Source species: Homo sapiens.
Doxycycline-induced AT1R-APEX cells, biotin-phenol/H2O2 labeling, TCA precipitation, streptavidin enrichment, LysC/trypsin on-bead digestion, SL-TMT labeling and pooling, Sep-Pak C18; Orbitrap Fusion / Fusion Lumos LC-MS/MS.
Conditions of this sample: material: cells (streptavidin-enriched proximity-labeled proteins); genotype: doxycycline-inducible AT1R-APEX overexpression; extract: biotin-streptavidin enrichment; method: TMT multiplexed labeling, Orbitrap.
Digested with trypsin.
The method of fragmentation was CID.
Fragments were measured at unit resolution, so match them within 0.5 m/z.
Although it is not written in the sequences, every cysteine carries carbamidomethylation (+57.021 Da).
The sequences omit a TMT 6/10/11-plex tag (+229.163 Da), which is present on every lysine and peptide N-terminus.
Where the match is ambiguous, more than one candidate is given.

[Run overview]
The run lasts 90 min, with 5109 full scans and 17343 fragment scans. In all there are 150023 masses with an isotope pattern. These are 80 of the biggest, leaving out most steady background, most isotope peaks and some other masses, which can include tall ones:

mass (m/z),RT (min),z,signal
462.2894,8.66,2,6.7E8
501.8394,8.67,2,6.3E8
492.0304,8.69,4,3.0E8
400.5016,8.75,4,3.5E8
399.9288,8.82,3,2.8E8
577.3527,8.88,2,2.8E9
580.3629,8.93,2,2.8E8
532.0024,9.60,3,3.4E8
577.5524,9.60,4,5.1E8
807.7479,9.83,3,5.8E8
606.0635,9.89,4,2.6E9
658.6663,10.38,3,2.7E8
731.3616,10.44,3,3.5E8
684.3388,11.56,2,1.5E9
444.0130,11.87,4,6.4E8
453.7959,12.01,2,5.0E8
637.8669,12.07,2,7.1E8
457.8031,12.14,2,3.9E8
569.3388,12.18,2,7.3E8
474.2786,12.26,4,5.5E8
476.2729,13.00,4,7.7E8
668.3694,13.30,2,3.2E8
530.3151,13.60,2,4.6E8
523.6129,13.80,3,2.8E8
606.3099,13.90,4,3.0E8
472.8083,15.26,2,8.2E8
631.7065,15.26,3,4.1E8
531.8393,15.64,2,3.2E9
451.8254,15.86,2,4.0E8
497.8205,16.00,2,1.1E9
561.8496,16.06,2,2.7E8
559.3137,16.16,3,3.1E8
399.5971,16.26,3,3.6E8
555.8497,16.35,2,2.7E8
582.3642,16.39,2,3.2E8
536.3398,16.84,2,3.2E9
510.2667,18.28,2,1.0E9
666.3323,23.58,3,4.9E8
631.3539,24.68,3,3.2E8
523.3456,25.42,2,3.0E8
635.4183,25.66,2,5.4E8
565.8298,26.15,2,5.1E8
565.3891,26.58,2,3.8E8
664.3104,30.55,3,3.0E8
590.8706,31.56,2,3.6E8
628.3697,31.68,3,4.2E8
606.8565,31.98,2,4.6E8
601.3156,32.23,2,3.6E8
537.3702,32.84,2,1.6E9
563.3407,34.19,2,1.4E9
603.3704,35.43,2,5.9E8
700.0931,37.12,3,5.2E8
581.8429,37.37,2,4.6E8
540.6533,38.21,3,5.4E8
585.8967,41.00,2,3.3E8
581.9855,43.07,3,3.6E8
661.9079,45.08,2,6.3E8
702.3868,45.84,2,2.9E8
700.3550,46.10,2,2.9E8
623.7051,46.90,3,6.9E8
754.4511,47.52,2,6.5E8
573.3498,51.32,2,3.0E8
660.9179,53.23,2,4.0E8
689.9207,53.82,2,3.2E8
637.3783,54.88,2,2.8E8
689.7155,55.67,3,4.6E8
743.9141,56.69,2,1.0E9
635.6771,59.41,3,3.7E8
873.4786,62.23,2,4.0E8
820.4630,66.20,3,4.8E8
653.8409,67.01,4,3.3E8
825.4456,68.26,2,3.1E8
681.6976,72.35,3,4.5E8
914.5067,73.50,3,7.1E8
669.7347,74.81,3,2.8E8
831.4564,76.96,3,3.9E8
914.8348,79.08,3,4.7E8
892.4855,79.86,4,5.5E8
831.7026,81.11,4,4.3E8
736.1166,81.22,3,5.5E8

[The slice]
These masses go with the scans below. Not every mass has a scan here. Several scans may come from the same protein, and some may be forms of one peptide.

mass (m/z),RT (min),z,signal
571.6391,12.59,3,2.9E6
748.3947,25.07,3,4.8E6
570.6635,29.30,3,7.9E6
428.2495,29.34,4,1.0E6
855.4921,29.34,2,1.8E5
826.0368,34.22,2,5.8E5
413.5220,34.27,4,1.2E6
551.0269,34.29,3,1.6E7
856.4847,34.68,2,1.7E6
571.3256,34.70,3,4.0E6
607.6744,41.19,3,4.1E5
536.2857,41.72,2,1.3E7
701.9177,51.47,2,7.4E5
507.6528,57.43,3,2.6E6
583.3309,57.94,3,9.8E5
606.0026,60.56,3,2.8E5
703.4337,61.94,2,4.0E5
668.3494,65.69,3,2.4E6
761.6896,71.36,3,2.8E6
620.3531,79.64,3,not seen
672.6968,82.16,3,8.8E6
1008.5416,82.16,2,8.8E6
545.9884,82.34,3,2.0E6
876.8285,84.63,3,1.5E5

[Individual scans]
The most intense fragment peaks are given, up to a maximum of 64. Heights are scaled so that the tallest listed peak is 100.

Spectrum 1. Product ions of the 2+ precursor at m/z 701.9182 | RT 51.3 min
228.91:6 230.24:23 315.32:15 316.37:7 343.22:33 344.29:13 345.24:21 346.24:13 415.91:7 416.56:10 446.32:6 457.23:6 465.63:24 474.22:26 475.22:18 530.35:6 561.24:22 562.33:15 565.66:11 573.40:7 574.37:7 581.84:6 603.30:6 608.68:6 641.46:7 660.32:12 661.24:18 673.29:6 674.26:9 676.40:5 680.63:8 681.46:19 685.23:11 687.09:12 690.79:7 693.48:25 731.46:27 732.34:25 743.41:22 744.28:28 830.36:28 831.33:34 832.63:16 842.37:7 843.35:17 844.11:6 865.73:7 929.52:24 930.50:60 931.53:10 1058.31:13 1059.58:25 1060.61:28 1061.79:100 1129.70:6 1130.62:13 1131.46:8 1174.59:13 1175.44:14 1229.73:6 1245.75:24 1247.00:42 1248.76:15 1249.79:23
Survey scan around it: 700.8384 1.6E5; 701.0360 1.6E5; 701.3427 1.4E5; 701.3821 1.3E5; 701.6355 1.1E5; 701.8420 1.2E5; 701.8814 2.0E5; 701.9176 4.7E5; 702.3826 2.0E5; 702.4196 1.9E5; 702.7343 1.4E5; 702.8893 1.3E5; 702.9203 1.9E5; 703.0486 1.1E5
Peak assignments: 345.24 [y3 +AVR] | 573.40 [y5 +VE] | 743.41 [y7 +AV] | 842.37 [y8 +V] | 1060.61 [y10 +MS] | 343.22 [b1 +L] | 561.24 [b3 +MS] | 660.32 [b4 +V] | 731.46 [b5 +A] | 830.36 [b6 +V] | 1129.70 [b9 +VEA] | 315.32 [a1] | 446.32 [a2] | 474.22 [y4 or b2] | 929.52 [y9 or b7]
Peptide matches:
#1 LMSVAVVEAVR	0.99

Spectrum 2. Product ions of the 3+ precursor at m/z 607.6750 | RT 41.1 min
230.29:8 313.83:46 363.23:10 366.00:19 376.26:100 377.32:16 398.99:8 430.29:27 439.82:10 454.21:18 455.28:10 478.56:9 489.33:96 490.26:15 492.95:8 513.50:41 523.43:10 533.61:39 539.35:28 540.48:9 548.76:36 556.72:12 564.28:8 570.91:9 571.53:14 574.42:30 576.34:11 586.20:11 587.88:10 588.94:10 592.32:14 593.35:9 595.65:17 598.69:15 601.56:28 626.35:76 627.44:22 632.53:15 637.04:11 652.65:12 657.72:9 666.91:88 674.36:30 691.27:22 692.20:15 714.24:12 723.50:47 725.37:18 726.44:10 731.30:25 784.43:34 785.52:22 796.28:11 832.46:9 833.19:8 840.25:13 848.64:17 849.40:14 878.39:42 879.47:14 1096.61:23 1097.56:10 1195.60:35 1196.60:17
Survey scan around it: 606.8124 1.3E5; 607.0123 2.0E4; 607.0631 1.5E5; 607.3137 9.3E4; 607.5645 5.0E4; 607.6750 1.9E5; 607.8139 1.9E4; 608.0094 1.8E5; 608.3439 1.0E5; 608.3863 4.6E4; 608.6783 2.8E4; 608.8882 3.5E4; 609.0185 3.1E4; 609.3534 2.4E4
Peak assignments: 376.26 [y1 +K] | 489.33 [y2 +L] | 626.35 [y3 +H] | 313.83 [y3(2+)] | 725.37 [y4 +V] | 363.23 [y4(2+)] | 574.42 [y8(2+)] | 674.36 [b4] | 731.30 [b5 +G] | 878.39 [b6 +F] | 439.82 [b6(2+)] | 513.50 [b7(2+) +F] | 1096.61 [b8 +A] | 548.76 [b8(2+)] | 1195.60 [b9 +V] | 666.91 [b10(2+) +H] | 723.50 [b11(2+) +L] | 377.32 [y1 isotope] | 490.26 [y2 isotope] | 627.44 [y3 isotope] | 726.44 [y4 isotope] | 879.47 [b6 isotope] | 1097.56 [b8 isotope] | 1196.60 [b9 isotope]
Peptide matches:
#1 SQNDGFFAVHLK	0.99

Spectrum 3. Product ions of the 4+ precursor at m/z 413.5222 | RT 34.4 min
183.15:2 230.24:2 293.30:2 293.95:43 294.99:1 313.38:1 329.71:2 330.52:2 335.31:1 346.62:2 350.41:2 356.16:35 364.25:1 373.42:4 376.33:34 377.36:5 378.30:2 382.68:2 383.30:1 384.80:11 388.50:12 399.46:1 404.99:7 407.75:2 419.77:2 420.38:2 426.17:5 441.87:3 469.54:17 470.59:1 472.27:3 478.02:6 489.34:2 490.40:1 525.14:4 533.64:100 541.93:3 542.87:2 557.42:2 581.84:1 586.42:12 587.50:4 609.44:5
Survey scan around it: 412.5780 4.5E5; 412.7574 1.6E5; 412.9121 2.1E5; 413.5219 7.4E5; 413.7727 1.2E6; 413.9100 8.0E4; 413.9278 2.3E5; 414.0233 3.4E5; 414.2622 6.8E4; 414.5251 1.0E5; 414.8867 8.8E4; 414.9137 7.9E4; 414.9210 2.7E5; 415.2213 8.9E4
Peak assignments: 376.33 [y1 +K] | 586.42 [y3 +PL] | 293.95 [y3(2+)] | 469.54 [b6(2+)] | 533.64 [b7(2+) +Q] | 377.36 [y1 isotope] | 587.50 [y3 isotope]
Peptide matches:
#1 RPEILVQPLK	0.90

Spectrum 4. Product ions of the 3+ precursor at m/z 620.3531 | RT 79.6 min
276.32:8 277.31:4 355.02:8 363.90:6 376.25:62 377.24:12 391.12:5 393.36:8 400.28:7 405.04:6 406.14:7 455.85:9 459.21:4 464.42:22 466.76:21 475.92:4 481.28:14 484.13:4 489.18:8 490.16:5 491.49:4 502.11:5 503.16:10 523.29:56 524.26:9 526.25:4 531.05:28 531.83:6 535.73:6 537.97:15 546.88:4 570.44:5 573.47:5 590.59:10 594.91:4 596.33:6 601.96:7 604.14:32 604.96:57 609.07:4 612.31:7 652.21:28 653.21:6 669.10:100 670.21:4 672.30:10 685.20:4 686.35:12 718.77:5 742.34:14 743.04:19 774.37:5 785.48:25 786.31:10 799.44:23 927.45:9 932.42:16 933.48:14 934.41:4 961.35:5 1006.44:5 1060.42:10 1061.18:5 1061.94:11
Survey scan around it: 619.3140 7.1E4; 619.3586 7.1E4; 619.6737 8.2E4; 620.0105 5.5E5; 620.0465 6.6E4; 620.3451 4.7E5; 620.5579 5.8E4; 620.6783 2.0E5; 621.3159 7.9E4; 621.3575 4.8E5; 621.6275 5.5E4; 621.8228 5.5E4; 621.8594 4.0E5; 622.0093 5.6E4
Peak assignments: 376.25 [y1 +K] | 523.29 [y2 +F] | 652.21 [y3 +E] | 799.44 [y4 +F] | 927.45 [y5 +Q] | 464.42 [y5(2+)] | 537.97 [y6(2+) +F] | 672.30 [b4] | 785.48 [b5 +L] | 393.36 [b5(2+)] | 932.42 [b6 +F] | 466.76 [b6(2+)] | 1060.42 [b7 +Q] | 531.05 [b7(2+)] | 604.14 [b8(2+) +F] | 669.10 [b9(2+) +E] | 742.34 [b10(2+) +F] | 377.24 [y1 isotope] | 524.26 [y2 isotope] | 653.21 [y3 isotope] | 786.31 [b5 isotope]
Peptide matches:
#1 ITNNLFQFEFK	0.99

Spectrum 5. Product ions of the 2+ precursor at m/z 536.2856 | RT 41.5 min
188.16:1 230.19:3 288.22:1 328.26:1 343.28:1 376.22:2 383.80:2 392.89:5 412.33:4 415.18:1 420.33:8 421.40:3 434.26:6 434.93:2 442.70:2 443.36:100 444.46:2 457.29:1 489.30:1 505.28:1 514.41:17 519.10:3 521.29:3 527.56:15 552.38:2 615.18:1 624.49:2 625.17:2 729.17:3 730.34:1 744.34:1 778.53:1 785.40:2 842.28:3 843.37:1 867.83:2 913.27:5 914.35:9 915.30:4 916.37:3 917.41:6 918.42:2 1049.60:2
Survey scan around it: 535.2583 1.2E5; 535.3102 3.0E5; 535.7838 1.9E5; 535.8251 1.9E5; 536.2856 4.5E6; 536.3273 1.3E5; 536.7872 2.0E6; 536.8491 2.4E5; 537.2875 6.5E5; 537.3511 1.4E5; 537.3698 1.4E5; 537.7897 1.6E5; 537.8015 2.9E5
Peak assignments: none made
Peptide matches: not identified

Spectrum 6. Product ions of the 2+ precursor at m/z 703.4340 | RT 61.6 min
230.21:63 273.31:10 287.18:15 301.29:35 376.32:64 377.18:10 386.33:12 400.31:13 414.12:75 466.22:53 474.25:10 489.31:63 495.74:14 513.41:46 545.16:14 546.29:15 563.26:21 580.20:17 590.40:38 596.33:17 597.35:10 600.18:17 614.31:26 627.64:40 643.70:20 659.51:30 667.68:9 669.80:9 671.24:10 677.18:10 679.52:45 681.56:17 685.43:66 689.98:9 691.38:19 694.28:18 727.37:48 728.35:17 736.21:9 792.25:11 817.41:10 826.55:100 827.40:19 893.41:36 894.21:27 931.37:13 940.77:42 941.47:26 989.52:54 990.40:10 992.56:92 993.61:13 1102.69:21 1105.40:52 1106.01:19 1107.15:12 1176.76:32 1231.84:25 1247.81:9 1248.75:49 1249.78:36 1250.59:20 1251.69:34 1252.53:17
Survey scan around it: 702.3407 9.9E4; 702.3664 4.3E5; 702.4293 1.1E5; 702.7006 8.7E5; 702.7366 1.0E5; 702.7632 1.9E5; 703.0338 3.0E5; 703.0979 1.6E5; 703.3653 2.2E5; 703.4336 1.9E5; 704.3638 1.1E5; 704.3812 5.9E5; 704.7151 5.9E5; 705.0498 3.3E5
Peak assignments: 580.20 [y4] | 679.52 [y5 +V] | 792.25 [y6 +L] | 893.41 [y7 +T] | 992.56 [y8 +V] | 1105.40 [y9 +I] | 301.29 [b1 +A] | 414.12 [b2 +I] | 513.41 [b3 +V] | 614.31 [b4 +T] | 727.37 [b5 +L] | 826.55 [b6 +V] | 989.52 [b7 +Y] | 1102.69 [b8 +L] | 1231.84 [b9 +E] | 287.18 [y2-17] | 563.26 [y4-17] | 596.33 [b4-18] | 273.31 [a1] | 386.33 [a2] | 694.28 [precursor-18(2+)] | 728.35 [b5 isotope] | 827.40 [b6 isotope] | 990.40 [b7 isotope] | 993.61 [y8 isotope]
Peptide matches:
#1 AIVTLVYLER	0.99

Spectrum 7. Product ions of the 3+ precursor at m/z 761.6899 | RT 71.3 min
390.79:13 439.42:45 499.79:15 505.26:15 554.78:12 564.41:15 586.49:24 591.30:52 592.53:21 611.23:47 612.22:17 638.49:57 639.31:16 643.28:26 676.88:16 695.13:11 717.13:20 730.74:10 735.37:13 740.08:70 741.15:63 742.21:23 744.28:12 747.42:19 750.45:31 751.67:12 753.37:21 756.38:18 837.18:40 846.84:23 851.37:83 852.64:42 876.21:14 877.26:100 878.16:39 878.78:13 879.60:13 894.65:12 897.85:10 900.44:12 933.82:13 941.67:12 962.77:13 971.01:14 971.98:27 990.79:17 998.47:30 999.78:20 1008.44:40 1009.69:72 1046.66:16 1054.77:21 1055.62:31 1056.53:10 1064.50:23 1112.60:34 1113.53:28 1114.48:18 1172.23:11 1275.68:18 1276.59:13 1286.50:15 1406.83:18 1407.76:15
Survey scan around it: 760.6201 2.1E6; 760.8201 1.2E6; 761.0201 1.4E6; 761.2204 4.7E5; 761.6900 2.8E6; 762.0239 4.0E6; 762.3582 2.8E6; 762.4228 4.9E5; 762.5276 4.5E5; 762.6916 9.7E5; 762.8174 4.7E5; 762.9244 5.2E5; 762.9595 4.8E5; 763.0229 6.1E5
Peak assignments: 611.23 [y4] | 740.08 [y5 +E] | 877.26 [y6 +H] | 1008.44 [y7 +M] | 586.49 [y8(2+) +Y] | 643.28 [y9(2+) +N] | 846.84 [y12(2+) +PYF] | 897.85 [y13(2+) +T] | 971.01 [y14(2+) +F] | 591.30 [b3 +IFT] | 851.37 [b5 +PY] | 998.47 [b6 +F] | 1112.60 [b7 +N] | 1275.68 [b8 +Y] | 638.49 [b8(2+)] | 837.18 [b11(2+) +MHE] | 1054.77 [b14(2+) +CFE] | 612.22 [y4 isotope] | 878.16 [y6 isotope] | 1113.53 [b7 isotope] | 1276.59 [b8 isotope]
Peptide matches:
#1 IFTPYFNYMHECFER	0.99

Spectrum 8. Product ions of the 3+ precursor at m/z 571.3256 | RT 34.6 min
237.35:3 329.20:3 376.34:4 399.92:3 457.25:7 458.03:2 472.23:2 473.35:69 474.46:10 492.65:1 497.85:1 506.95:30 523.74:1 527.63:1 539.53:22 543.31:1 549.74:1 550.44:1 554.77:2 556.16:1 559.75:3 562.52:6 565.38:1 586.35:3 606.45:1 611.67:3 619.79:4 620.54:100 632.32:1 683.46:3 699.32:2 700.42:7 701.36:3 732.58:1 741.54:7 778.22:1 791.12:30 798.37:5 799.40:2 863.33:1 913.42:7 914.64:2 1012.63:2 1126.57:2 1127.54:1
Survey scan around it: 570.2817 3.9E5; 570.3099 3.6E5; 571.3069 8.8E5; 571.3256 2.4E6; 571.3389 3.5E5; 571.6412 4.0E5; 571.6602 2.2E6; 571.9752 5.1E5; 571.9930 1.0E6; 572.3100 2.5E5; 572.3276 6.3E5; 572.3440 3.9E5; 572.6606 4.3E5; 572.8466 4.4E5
Peak assignments: 376.34 [y1 +K] | 473.35 [y2 +P] | 586.35 [y3 +L] | 700.42 [y4 +N] | 699.32 [b5] | 798.37 [b6 +V] | 399.92 [b6(2+)] | 913.42 [b7 +D] | 457.25 [b7(2+)] | 506.95 [b8(2+) +V] | 1126.57 [b9 +N] | 683.46 [y4-17] | 554.77 [b9-18(2+)] | 620.54 [y9(2+) or b10(2+)] | 474.46 [y2 isotope] | 701.36 [y4 isotope] | 799.40 [b6 isotope] | 1127.54 [b9 isotope]
Peptide matches:
#1 GEGPEVDVNLPK	0.99

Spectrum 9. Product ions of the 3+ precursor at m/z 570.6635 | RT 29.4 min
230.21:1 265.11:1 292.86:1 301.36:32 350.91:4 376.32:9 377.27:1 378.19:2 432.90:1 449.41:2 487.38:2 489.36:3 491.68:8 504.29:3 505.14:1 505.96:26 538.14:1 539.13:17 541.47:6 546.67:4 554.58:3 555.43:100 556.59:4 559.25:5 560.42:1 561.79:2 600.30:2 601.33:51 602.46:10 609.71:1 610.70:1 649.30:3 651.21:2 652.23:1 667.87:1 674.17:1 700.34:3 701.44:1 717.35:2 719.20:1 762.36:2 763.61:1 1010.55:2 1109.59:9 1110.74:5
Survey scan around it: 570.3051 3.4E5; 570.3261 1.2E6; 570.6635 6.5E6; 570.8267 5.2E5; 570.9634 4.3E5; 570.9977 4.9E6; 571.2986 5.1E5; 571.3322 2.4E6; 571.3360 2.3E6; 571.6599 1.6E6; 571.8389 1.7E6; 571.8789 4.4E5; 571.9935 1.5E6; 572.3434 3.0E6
Peak assignments: 376.32 [y1 +K] | 504.29 [y2 +Q] | 601.33 [y3 +P] | 301.36 [y3(2+)] | 700.34 [y4 +V] | 350.91 [y4(2+)] | 505.96 [b7(2+)] | 1109.59 [b8 +V] | 555.43 [b8(2+)] | 541.47 [y8-18(2+)] | 377.27 [y1 isotope] | 505.14 [y2 isotope] | 602.46 [y3 isotope] | 701.44 [y4 isotope] | 1110.74 [b8 isotope]
Peptide matches:
#1 LHMDNGLVPQK	0.90

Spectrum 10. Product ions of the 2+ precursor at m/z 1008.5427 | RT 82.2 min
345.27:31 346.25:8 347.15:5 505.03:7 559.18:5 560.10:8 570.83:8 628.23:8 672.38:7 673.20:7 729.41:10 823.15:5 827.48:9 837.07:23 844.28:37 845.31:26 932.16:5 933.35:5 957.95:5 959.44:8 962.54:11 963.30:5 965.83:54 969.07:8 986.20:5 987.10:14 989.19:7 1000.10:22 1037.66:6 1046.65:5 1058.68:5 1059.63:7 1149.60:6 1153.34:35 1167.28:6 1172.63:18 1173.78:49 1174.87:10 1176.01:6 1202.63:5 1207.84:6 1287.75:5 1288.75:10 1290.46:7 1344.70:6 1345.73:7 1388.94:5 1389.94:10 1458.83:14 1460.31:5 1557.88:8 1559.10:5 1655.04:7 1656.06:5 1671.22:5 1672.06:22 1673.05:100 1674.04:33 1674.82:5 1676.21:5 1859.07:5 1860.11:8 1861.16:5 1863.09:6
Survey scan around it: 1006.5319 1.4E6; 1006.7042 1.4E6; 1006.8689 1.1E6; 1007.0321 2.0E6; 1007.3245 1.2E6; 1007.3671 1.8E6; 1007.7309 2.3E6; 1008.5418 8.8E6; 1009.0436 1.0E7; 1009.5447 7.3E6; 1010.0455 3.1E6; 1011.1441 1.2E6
Peak assignments: 672.38 [y6] | 1058.68 [y9 +CLL] | 1172.63 [y10 +N] | 1287.75 [y11 +D] | 1388.94 [y12 +T] | 1672.06 [y14 +PW] | 345.27 [b1 +D] | 628.23 [b3 +PW] | 729.41 [b4 +T] | 844.28 [b5 +D] | 1344.70 [b9] | 1557.88 [y13-17] | 827.48 [y14-18(2+) or b5-17] | 845.31 [b5 isotope]
Peptide matches:
#1 DPWTDNCLLLVIATR	0.99

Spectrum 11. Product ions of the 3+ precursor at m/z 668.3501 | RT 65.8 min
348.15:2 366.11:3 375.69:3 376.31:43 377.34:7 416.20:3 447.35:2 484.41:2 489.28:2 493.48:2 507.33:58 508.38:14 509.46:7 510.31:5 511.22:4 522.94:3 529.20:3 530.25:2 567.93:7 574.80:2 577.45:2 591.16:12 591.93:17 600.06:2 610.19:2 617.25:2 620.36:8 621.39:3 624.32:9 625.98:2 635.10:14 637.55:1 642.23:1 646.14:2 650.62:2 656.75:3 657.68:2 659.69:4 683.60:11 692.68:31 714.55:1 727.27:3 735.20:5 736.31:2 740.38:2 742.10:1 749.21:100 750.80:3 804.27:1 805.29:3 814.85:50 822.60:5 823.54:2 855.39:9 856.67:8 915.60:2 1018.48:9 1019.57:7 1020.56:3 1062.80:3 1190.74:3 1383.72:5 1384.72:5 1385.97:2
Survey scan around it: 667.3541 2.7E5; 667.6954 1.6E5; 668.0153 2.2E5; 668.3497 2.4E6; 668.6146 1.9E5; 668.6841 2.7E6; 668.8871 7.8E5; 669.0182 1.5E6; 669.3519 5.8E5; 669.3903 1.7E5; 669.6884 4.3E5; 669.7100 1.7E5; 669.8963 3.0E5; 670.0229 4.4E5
Peak assignments: 376.31 [y1 +K] | 507.33 [y2 +M] | 620.36 [y3 +L] | 822.60 [y5 +SD] | 493.48 [y6(2+) +Y] | 416.20 [b1 +W] | 855.39 [b5] | 1018.48 [b6 +Y] | 591.16 [b7(2+) +Y] | 635.10 [b8(2+) +S] | 1383.72 [b9 +D] | 692.68 [b9(2+)] | 749.21 [b10(2+) +L] | 814.85 [b11(2+) +M] | 625.98 [b8-18(2+)] | 683.60 [b9-18(2+)] | 377.34 [y1 isotope] | 508.38 [y2 isotope] | 621.39 [y3 isotope] | 823.54 [y5 isotope] | 1019.57 [b6 isotope] | 1384.72 [b9 isotope]
Peptide matches:
#1 WPNDIYYSDLMK	0.99

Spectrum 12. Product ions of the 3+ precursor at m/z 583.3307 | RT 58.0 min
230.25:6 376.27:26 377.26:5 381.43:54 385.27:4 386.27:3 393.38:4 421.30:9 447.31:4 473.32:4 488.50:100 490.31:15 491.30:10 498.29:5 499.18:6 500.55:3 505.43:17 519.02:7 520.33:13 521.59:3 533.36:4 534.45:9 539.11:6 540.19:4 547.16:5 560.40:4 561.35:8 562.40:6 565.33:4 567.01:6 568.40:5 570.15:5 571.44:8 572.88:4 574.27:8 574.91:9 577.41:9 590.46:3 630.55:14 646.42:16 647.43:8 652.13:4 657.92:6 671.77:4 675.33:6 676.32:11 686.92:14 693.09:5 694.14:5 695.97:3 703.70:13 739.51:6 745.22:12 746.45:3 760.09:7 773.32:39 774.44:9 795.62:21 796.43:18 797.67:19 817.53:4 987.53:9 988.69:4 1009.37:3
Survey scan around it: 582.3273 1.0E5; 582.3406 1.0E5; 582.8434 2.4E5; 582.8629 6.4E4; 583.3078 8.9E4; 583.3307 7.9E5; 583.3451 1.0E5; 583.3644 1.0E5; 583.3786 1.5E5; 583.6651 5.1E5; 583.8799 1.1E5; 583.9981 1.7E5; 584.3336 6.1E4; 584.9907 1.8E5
Peak assignments: 376.27 [y1 +K] | 739.51 [y4 +LHL] | 703.70 [y10(2+)] | 561.35 [b3 +ISM] | 795.62 [b5 +PD(na)] | 1009.37 [b7 +VD] | 505.43 [b7(2+)] | 630.55 [b9(2+) +LH] | 686.92 [b10(2+) +L] | 533.36 [a3] | 577.41 [precursor-18(3+)] | 377.26 [y1 isotope]
Peptide matches:
#1 ISMPDVDLHLK plus a sodium ion in place of a proton (+21.982 Da), site not determined	0.40
#2 another sequence or form	0.60

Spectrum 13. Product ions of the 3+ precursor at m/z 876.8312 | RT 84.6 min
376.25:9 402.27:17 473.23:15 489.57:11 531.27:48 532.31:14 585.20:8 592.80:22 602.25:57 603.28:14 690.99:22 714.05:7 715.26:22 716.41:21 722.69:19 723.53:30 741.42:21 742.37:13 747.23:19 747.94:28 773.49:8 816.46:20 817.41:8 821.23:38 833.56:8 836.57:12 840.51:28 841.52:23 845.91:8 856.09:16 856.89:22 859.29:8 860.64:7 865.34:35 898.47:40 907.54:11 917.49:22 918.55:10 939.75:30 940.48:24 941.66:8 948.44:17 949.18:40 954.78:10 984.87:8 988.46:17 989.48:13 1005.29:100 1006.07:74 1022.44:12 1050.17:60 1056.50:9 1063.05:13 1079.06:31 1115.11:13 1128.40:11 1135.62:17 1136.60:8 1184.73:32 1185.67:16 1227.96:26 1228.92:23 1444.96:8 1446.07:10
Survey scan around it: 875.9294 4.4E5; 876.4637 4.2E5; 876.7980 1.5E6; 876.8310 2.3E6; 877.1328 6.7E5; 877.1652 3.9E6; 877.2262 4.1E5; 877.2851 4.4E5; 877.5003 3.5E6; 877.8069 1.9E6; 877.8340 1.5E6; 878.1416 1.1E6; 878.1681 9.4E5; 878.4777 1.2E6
Peak assignments: 402.27 [y3 +NIR] | 531.27 [y4 +E] | 602.25 [y5 +A] | 715.26 [y6 +I] | 816.46 [y7 +T] | 917.49 [y8 +T] | 988.46 [y9 +A] | 1135.62 [y10 +F] | 1022.44 [y19(2+)] | 1079.06 [y20(2+) +I] | 741.42 [b5] | 840.51 [b6 +V] | 1184.73 [b9 +SQE] | 690.99 [b11(2+) +PV] | 821.23 [b13(2+) +LF] | 1227.96 [b21(2+)] | 714.05 [y13-18(2+)] | 1005.29 [b17-18(2+)] | 532.31 [y4 isotope] | 603.28 [y5 isotope] | 742.37 [b5 isotope] | 817.41 [y7 isotope] | 918.55 [y8 isotope] | 989.48 [y9 isotope] | 1136.60 [y10 isotope] | 1185.67 [b9 isotope]
Peptide matches:
#1 EIIGVVSQEPVLFATTIAENIR	0.99

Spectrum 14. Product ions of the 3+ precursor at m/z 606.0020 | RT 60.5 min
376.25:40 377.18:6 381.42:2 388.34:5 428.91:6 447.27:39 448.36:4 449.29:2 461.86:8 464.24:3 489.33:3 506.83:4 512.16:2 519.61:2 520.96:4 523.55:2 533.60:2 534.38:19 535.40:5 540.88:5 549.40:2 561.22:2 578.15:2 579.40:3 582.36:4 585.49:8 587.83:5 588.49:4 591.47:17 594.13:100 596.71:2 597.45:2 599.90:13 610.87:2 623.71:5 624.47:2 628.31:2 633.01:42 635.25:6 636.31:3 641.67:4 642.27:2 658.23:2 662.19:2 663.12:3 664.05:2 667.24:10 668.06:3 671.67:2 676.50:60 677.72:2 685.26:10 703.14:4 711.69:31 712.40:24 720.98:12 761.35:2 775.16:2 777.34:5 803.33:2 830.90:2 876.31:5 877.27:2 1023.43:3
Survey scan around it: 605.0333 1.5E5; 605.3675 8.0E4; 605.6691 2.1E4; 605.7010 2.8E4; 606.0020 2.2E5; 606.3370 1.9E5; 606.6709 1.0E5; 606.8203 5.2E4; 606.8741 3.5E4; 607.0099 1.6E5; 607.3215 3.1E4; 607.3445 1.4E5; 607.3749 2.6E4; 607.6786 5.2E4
Peak assignments: 376.25 [y1 +K] | 447.27 [y2 +A] | 534.38 [y3 +S] | 635.25 [y4 +T] | 761.35 [b5] | 876.31 [b6 +D] | 1023.43 [b7 +F] | 540.88 [b8(2+) +G] | 685.26 [b11(2+) +TTS] | 720.98 [b12(2+) +A] | 633.01 [b10-18(2+)] | 676.50 [b11-18(2+)] | 711.69 [b12-18(2+)] | 591.47 [b9(2+) or b3] | 599.90 [precursor-18(3+)] | 377.18 [y1 isotope] | 448.36 [y2 isotope] | 535.40 [y3 isotope] | 636.31 [y4 isotope] | 877.27 [b6 isotope]
Peptide matches:
#1 DVFGLDFGTTSAK	0.99

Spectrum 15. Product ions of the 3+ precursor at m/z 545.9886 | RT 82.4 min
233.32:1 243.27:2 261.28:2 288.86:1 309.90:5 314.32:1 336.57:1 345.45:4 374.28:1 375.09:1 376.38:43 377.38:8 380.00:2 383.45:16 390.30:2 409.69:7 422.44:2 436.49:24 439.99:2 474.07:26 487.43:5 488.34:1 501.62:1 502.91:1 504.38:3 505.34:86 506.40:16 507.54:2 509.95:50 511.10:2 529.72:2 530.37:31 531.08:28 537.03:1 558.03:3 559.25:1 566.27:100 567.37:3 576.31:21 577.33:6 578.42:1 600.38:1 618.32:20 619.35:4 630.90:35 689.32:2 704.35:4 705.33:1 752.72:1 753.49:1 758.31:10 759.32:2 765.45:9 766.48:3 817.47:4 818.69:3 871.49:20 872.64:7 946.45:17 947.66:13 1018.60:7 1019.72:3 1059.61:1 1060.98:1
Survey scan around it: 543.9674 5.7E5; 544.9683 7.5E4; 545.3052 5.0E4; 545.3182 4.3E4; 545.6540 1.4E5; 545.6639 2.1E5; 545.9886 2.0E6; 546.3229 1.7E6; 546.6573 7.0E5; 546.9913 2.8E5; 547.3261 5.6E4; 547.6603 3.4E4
Peak assignments: 376.38 [y1 +K] | 505.34 [y2 +E] | 618.32 [y3 +L] | 309.90 [y3(2+)] | 765.45 [y4 +F] | 383.45 [y4(2+)] | 758.31 [b4] | 380.00 [b4(2+)] | 871.49 [b5 +I] | 436.49 [b5(2+)] | 1018.60 [b6 +F] | 509.95 [b6(2+)] | 566.27 [b7(2+) +L] | 630.90 [b8(2+) +E] | 377.38 [y1 isotope] | 506.40 [y2 isotope] | 619.35 [y3 isotope] | 759.32 [b4 isotope] | 766.48 [y4 isotope] | 872.64 [b5 isotope] | 1019.72 [b6 isotope]
Peptide matches:
#1 DIWNIFLEK	0.99

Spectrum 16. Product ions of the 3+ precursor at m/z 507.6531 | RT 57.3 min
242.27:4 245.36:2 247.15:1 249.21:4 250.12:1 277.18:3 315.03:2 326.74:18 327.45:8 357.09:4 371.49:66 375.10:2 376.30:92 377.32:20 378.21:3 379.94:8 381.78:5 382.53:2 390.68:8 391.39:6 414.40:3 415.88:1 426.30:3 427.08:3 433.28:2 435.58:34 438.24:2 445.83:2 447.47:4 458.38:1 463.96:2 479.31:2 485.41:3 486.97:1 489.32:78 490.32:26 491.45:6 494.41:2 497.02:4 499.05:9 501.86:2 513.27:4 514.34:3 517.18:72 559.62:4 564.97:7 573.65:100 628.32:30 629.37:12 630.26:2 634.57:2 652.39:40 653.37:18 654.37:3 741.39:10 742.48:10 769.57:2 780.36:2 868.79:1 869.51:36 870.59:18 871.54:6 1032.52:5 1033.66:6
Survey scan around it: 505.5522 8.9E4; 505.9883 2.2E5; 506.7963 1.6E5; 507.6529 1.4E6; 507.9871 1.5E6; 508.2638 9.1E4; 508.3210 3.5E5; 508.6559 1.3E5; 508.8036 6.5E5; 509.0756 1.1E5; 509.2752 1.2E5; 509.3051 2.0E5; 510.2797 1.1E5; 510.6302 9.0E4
Peak assignments: 376.30 [y1 +K] | 489.32 [y2 +I] | 652.39 [y3 +Y] | 326.74 [y3(2+)] | 780.36 [y4 +Q] | 390.68 [y4(2+)] | 447.47 [y5(2+) +L] | 414.40 [b2 +AL] | 513.27 [b3 +V] | 628.32 [b4 +D] | 741.39 [b5 +L] | 371.49 [b5(2+)] | 869.51 [b6 +Q] | 435.58 [b6(2+)] | 1032.52 [b7 +Y] | 517.18 [b7(2+)] | 573.65 [b8(2+) +I] | 426.30 [b6-18(2+)] | 485.41 [a3] | 377.32 [y1 isotope] | 490.32 [y2 isotope] | 629.37 [b4 isotope] | 653.37 [y3 isotope] | 870.59 [b6 isotope]
Peptide matches:
#1 ALVDLQYIK	0.99

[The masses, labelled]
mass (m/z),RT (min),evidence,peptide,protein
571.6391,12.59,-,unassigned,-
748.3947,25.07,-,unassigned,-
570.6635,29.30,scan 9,LHMDNGLVPQK,HLCS
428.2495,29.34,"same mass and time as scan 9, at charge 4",LHMDNGLVPQK,HLCS
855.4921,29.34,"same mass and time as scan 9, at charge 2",LHMDNGLVPQK,HLCS
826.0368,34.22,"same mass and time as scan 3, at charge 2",RPEILVQPLK,MPP7
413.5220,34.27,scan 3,RPEILVQPLK,MPP7
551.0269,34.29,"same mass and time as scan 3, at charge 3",RPEILVQPLK,MPP7
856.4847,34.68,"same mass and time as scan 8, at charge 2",GEGPEVDVNLPK,AHNAK
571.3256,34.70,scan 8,GEGPEVDVNLPK,AHNAK
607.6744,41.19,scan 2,SQNDGFFAVHLK,MYO1B
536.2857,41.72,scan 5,unassigned,-
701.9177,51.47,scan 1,LMSVAVVEAVR,HLCS
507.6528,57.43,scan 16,ALVDLQYIK,CNNM4
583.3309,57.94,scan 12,ISMPDVDLHLK with a sodium ion in place of a proton (+21.982 Da); the site is not settled (only a guess),"AHNAK, if the peptide is right"
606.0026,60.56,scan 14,DVFGLDFGTTSAK,LZTR1
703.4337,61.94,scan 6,AIVTLVYLER,CCNY (or a close relative)
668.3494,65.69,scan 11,WPNDIYYSDLMK,HLCS
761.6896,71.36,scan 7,IFTPYFNYMHECFER,SNX27
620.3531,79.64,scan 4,ITNNLFQFEFK,LZTR1
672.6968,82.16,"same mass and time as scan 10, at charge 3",DPWTDNCLLLVIATR,HLCS
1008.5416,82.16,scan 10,DPWTDNCLLLVIATR,HLCS
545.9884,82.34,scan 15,DIWNIFLEK,ARHGEF11
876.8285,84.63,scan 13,EIIGVVSQEPVLFATTIAENIR,ABCB1

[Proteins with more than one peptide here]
- Scans 1, 9, 10 and 11: 4 peptides of Biotin--protein ligase (HLCS, P50747). These scans cover residues 5-15, 208-222, 544-554 and 568-579 of its 726 residues.
- Scans 4 and 14: 2 peptides of Leucine-zipper-like transcriptional regulator 1 (LZTR1, Q8N653). These scans cover residues 251-261 and 363-375 of its 840 residues.